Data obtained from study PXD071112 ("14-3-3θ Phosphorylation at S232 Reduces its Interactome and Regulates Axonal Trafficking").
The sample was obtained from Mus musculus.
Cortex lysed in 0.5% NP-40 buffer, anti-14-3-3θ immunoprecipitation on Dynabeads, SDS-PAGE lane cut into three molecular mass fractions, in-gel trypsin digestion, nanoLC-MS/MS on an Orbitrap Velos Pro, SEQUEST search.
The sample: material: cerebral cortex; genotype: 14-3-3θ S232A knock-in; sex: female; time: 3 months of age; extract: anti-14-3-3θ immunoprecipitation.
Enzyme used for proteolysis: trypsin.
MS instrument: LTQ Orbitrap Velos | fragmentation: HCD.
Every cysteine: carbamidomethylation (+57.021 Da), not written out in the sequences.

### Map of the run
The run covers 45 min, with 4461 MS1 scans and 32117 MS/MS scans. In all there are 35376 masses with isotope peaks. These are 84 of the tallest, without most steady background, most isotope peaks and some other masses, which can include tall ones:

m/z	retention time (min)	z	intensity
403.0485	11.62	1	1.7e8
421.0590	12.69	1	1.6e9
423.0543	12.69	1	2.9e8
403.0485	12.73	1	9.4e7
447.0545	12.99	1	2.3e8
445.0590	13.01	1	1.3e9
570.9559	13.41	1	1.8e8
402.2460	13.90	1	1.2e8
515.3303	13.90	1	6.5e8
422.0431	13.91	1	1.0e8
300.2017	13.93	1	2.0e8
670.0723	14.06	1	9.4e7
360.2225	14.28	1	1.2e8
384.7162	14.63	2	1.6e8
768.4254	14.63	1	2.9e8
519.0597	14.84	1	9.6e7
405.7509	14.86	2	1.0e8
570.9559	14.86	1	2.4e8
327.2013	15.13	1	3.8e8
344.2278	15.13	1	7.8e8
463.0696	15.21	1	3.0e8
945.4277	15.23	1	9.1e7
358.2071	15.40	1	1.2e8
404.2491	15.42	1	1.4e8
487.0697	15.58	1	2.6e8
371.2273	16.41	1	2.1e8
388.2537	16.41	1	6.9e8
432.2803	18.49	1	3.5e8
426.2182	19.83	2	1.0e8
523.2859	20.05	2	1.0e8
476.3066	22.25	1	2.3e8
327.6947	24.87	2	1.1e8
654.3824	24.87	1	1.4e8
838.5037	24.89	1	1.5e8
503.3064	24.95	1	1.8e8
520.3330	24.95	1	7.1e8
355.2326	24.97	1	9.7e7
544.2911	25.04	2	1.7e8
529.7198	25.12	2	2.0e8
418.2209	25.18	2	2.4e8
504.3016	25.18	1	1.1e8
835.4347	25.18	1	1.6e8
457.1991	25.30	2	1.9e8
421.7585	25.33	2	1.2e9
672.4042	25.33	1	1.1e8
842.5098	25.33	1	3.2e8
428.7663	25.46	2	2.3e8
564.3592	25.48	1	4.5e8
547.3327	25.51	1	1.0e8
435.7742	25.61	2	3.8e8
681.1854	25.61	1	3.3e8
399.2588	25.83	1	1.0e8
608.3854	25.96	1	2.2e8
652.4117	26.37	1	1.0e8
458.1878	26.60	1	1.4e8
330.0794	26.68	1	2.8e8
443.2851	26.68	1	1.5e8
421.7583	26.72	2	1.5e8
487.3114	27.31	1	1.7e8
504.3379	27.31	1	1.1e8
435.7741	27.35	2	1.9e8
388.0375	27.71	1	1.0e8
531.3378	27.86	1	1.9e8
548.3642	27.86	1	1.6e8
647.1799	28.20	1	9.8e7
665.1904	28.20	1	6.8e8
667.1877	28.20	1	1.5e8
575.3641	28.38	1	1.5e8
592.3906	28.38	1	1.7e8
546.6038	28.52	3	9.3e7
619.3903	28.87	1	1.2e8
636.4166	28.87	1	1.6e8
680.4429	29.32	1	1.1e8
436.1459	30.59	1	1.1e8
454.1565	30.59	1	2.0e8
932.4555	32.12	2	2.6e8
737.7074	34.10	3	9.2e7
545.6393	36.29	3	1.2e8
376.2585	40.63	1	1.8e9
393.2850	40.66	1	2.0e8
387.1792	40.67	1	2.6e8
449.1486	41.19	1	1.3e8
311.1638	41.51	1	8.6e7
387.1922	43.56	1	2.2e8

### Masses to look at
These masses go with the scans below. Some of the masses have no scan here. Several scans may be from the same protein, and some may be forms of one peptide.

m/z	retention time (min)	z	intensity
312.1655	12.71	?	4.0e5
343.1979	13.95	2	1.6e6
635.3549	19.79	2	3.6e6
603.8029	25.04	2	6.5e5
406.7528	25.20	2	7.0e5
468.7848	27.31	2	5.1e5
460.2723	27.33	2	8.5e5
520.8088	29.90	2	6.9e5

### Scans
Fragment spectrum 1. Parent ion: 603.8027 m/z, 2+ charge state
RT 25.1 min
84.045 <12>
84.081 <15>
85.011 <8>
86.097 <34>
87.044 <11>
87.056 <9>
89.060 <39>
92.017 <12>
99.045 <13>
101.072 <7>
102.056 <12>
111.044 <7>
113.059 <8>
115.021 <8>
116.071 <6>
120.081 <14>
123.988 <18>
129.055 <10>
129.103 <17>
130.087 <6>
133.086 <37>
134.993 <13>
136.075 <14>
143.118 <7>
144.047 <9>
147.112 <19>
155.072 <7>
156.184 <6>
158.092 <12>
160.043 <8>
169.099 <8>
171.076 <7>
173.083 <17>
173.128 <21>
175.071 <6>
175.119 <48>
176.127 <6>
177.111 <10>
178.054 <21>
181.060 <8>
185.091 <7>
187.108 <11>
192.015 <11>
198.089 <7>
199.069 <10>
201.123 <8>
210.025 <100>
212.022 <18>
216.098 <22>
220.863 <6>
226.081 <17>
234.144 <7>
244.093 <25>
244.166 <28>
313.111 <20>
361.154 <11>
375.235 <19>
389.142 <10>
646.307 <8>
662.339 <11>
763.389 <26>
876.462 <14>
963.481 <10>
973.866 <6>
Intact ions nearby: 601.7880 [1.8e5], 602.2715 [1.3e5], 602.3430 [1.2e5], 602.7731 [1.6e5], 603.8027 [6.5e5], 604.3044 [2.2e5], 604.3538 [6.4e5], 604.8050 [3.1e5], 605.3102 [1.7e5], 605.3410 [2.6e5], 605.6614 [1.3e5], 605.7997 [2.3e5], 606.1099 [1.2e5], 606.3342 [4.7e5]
Proposed peptide: NESLTATDSLR (very strong, 99%)
From: SH3 and PX domain-containing protein 2A (Sh3pxd2a, O89032)
Matched peaks: 84.045 immonium E-H2O, 86.097 immonium L/I, 87.056 a1, 102.056 immonium E, 158.092 y1-NH3, 175.119 y1, 216.098 a2, 226.081 b2-H2O, 244.093 b2, 313.111 b3-H2O, 375.235 y3, 662.339 y6, 763.389 y7, 876.462 y8

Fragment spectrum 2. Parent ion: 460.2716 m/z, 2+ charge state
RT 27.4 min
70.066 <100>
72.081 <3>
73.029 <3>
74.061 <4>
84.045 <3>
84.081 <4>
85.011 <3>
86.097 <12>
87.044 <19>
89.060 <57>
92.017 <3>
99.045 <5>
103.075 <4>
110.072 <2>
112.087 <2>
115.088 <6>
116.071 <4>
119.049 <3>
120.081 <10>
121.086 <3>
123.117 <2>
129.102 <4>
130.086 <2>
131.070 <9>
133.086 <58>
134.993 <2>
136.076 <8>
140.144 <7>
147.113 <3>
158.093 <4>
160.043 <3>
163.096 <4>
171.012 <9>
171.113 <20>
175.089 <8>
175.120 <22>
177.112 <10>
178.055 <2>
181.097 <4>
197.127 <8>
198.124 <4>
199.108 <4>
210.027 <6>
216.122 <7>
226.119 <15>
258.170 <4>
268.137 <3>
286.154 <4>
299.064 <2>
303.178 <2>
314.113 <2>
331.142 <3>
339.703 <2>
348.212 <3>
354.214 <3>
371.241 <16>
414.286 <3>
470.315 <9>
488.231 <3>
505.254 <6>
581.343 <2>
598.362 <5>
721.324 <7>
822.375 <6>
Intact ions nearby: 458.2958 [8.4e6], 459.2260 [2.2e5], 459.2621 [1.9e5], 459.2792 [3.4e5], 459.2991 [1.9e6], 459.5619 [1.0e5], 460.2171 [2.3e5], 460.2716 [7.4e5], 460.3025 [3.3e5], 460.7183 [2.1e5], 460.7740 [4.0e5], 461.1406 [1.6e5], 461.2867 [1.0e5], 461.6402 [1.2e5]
Proposed peptide: [Gln->pyro-Glu]-QLPQVPVR (very strong, 99%)
From: Regulating synaptic membrane exocytosis 1 (Rims1, F6VBV0)
Matched peaks: 70.066 immonium P, 72.081 immonium V, 84.045 a1, 86.097 immonium L/I, 112.087 immonium R-NH3, 158.093 y1-NH3, 175.120 y1, 197.127 a2, 339.703 y6-NH3²⁺, 348.212 y6²⁺, 354.214 y3-NH3, 371.241 y3, 470.315 y4, 581.343 y5-NH3, 598.362 y5

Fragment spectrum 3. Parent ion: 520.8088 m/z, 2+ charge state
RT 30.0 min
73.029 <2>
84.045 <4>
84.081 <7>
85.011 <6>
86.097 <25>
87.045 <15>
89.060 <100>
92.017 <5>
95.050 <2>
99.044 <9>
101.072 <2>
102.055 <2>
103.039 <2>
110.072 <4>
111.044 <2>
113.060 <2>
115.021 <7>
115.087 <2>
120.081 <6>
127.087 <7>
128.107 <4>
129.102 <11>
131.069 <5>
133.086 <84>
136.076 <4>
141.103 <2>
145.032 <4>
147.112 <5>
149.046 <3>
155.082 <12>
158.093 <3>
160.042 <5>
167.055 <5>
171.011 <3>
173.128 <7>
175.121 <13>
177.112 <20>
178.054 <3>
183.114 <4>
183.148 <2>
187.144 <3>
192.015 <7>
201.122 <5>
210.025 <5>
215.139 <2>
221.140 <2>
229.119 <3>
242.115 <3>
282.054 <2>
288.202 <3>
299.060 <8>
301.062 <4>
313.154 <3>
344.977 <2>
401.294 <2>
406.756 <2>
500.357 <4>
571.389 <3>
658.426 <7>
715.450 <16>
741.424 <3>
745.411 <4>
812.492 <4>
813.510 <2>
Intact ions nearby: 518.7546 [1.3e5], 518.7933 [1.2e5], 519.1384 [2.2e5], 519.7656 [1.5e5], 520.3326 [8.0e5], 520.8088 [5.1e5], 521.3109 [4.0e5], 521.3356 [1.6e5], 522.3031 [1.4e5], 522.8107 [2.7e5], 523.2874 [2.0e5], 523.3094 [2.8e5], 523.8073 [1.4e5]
Proposed peptide: LDPGSAVLLR (very strong, 99%)
From: Regulating synaptic membrane exocytosis 1 (Rims1, F6VBV0)
Matched peaks: 86.097 immonium L/I, 158.093 y1-NH3, 175.121 y1, 201.122 a2, 229.119 b2, 288.202 y2, 401.294 y3, 406.756 y8²⁺, 500.357 y4, 571.389 y5, 658.426 y6, 715.450 y7, 812.492 y8

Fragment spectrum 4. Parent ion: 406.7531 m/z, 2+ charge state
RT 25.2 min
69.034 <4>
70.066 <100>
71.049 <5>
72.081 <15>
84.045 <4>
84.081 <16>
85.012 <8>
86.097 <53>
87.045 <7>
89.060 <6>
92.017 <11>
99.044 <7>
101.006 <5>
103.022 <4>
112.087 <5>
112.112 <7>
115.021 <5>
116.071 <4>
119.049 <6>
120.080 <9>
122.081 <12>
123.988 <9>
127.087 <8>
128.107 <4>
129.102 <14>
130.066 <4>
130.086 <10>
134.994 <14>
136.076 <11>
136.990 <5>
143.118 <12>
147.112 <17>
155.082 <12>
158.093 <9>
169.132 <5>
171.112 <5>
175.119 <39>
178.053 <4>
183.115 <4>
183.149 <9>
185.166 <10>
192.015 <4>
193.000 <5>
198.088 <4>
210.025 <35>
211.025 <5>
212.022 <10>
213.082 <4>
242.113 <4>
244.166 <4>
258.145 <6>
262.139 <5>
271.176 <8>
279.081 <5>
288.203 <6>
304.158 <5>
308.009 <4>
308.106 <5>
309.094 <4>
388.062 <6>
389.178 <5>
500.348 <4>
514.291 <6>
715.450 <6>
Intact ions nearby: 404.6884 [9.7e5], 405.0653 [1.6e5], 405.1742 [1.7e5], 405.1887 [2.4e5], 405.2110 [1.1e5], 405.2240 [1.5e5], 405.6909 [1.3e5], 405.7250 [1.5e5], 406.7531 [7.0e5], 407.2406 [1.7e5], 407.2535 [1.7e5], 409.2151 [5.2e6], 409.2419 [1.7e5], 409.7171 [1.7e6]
Against scan 3, this peptide measures about 228.11 Da lighter. Shared peaks include that scan's y1, y2, y4 and y7.
Proposed peptide: PGSAVLLR (very strong, 98%)
From: Regulating synaptic membrane exocytosis 1 (Rims1, F6VBV0)
Matched peaks: 70.066 immonium P, 72.081 immonium V, 86.097 immonium L/I, 112.087 immonium R-NH3, 127.087 a2, 143.118 internal-AV-CO, 155.082 b2, 158.093 y1-NH3, 171.112 internal-AV, 175.119 y1, 242.113 b3, 258.145 internal-SAV, 271.176 y2-NH3, 288.203 y2, 500.348 y4, 715.450 y7

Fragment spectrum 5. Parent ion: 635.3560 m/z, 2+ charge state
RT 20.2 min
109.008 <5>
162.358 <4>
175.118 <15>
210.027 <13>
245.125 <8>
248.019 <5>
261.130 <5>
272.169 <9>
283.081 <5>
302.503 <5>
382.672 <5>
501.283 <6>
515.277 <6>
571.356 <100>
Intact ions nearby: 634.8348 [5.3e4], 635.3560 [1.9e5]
Proposed peptide: VLELDEVSIPR (very weak, 30%)
From: RAS protein activator like-3 (Rasal3, Q8C2K5), if the peptide is right
Matched peaks: 175.118 y1, 272.169 y2, 571.356 y5

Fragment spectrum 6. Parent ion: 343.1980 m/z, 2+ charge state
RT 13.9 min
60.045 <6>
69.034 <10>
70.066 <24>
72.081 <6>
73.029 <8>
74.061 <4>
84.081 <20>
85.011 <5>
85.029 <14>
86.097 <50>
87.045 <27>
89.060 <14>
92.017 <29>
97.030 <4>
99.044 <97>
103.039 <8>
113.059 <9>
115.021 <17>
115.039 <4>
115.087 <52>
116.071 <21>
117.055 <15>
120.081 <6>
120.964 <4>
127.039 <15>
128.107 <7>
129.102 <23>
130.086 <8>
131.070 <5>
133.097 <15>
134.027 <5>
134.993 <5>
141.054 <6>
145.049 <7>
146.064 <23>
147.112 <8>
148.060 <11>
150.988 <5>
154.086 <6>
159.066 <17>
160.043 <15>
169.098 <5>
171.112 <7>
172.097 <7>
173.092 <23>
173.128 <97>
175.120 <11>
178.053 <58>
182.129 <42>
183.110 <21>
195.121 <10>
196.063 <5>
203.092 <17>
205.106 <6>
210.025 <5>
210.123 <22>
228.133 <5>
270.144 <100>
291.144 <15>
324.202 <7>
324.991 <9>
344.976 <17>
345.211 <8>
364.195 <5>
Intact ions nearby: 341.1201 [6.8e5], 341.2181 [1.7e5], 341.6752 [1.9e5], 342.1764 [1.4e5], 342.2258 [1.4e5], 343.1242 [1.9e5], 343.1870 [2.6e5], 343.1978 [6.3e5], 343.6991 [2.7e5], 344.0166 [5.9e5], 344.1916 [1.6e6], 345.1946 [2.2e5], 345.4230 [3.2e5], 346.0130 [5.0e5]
Proposed peptide: TPAAPTK (weak, 50%)
From: Gamma-aminobutyric acid receptor subunit alpha-3 (Gabra3, P26049), if the peptide is right
Matched peaks: 70.066 immonium P, 74.061 a1, 84.081 immonium K-NH3, 129.102 y1-H2O, 130.086 y1-NH3, 147.112 y1, 171.112 a2, 270.144 b3, 345.211 y3

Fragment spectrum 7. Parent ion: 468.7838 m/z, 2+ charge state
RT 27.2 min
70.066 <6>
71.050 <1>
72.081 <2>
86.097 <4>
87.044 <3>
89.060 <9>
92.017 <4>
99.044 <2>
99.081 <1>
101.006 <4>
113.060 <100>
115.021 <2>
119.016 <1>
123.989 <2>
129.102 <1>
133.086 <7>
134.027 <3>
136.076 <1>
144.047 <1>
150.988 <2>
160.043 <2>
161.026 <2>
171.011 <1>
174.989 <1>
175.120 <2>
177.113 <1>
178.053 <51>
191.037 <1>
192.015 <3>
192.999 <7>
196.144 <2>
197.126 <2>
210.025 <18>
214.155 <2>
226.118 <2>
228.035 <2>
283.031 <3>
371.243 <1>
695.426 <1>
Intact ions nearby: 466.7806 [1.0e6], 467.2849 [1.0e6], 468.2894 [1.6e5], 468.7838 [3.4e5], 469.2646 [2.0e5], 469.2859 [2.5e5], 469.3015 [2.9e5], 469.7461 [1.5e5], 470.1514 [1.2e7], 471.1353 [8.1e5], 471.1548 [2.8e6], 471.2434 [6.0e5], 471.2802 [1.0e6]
Proposed peptide: QLPQVPVR (strong, 85%)
From: Regulating synaptic membrane exocytosis 1 (Rims1, F6VBV0)
Matched peaks: 70.066 immonium P, 72.081 immonium V, 86.097 immonium L/I, 175.120 y1, 214.155 a2, 371.243 y3, 695.426 y6

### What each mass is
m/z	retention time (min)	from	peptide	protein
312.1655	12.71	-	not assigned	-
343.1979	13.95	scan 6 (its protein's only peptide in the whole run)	TPAAPTK (uncertain)	Gabra3, if the peptide is right (rests on one peptide)
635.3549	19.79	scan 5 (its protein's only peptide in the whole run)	VLELDEVSIPR (only a guess)	Rasal3, if the peptide is right (rests on one peptide)
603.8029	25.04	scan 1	NESLTATDSLR	Sh3pxd2a
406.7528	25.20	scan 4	PGSAVLLR	Rims1
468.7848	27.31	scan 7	QLPQVPVR	Rims1
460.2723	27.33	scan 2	[Gln->pyro-Glu]-QLPQVPVR	Rims1
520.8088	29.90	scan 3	LDPGSAVLLR	Rims1

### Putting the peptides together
- Scans 2, 3, 4 and 7: 3 peptides of Regulating synaptic membrane exocytosis 1 (Rims1, F6VBV0). These scans cover residues 490-499 and 1244-1251 of its 1666 residues.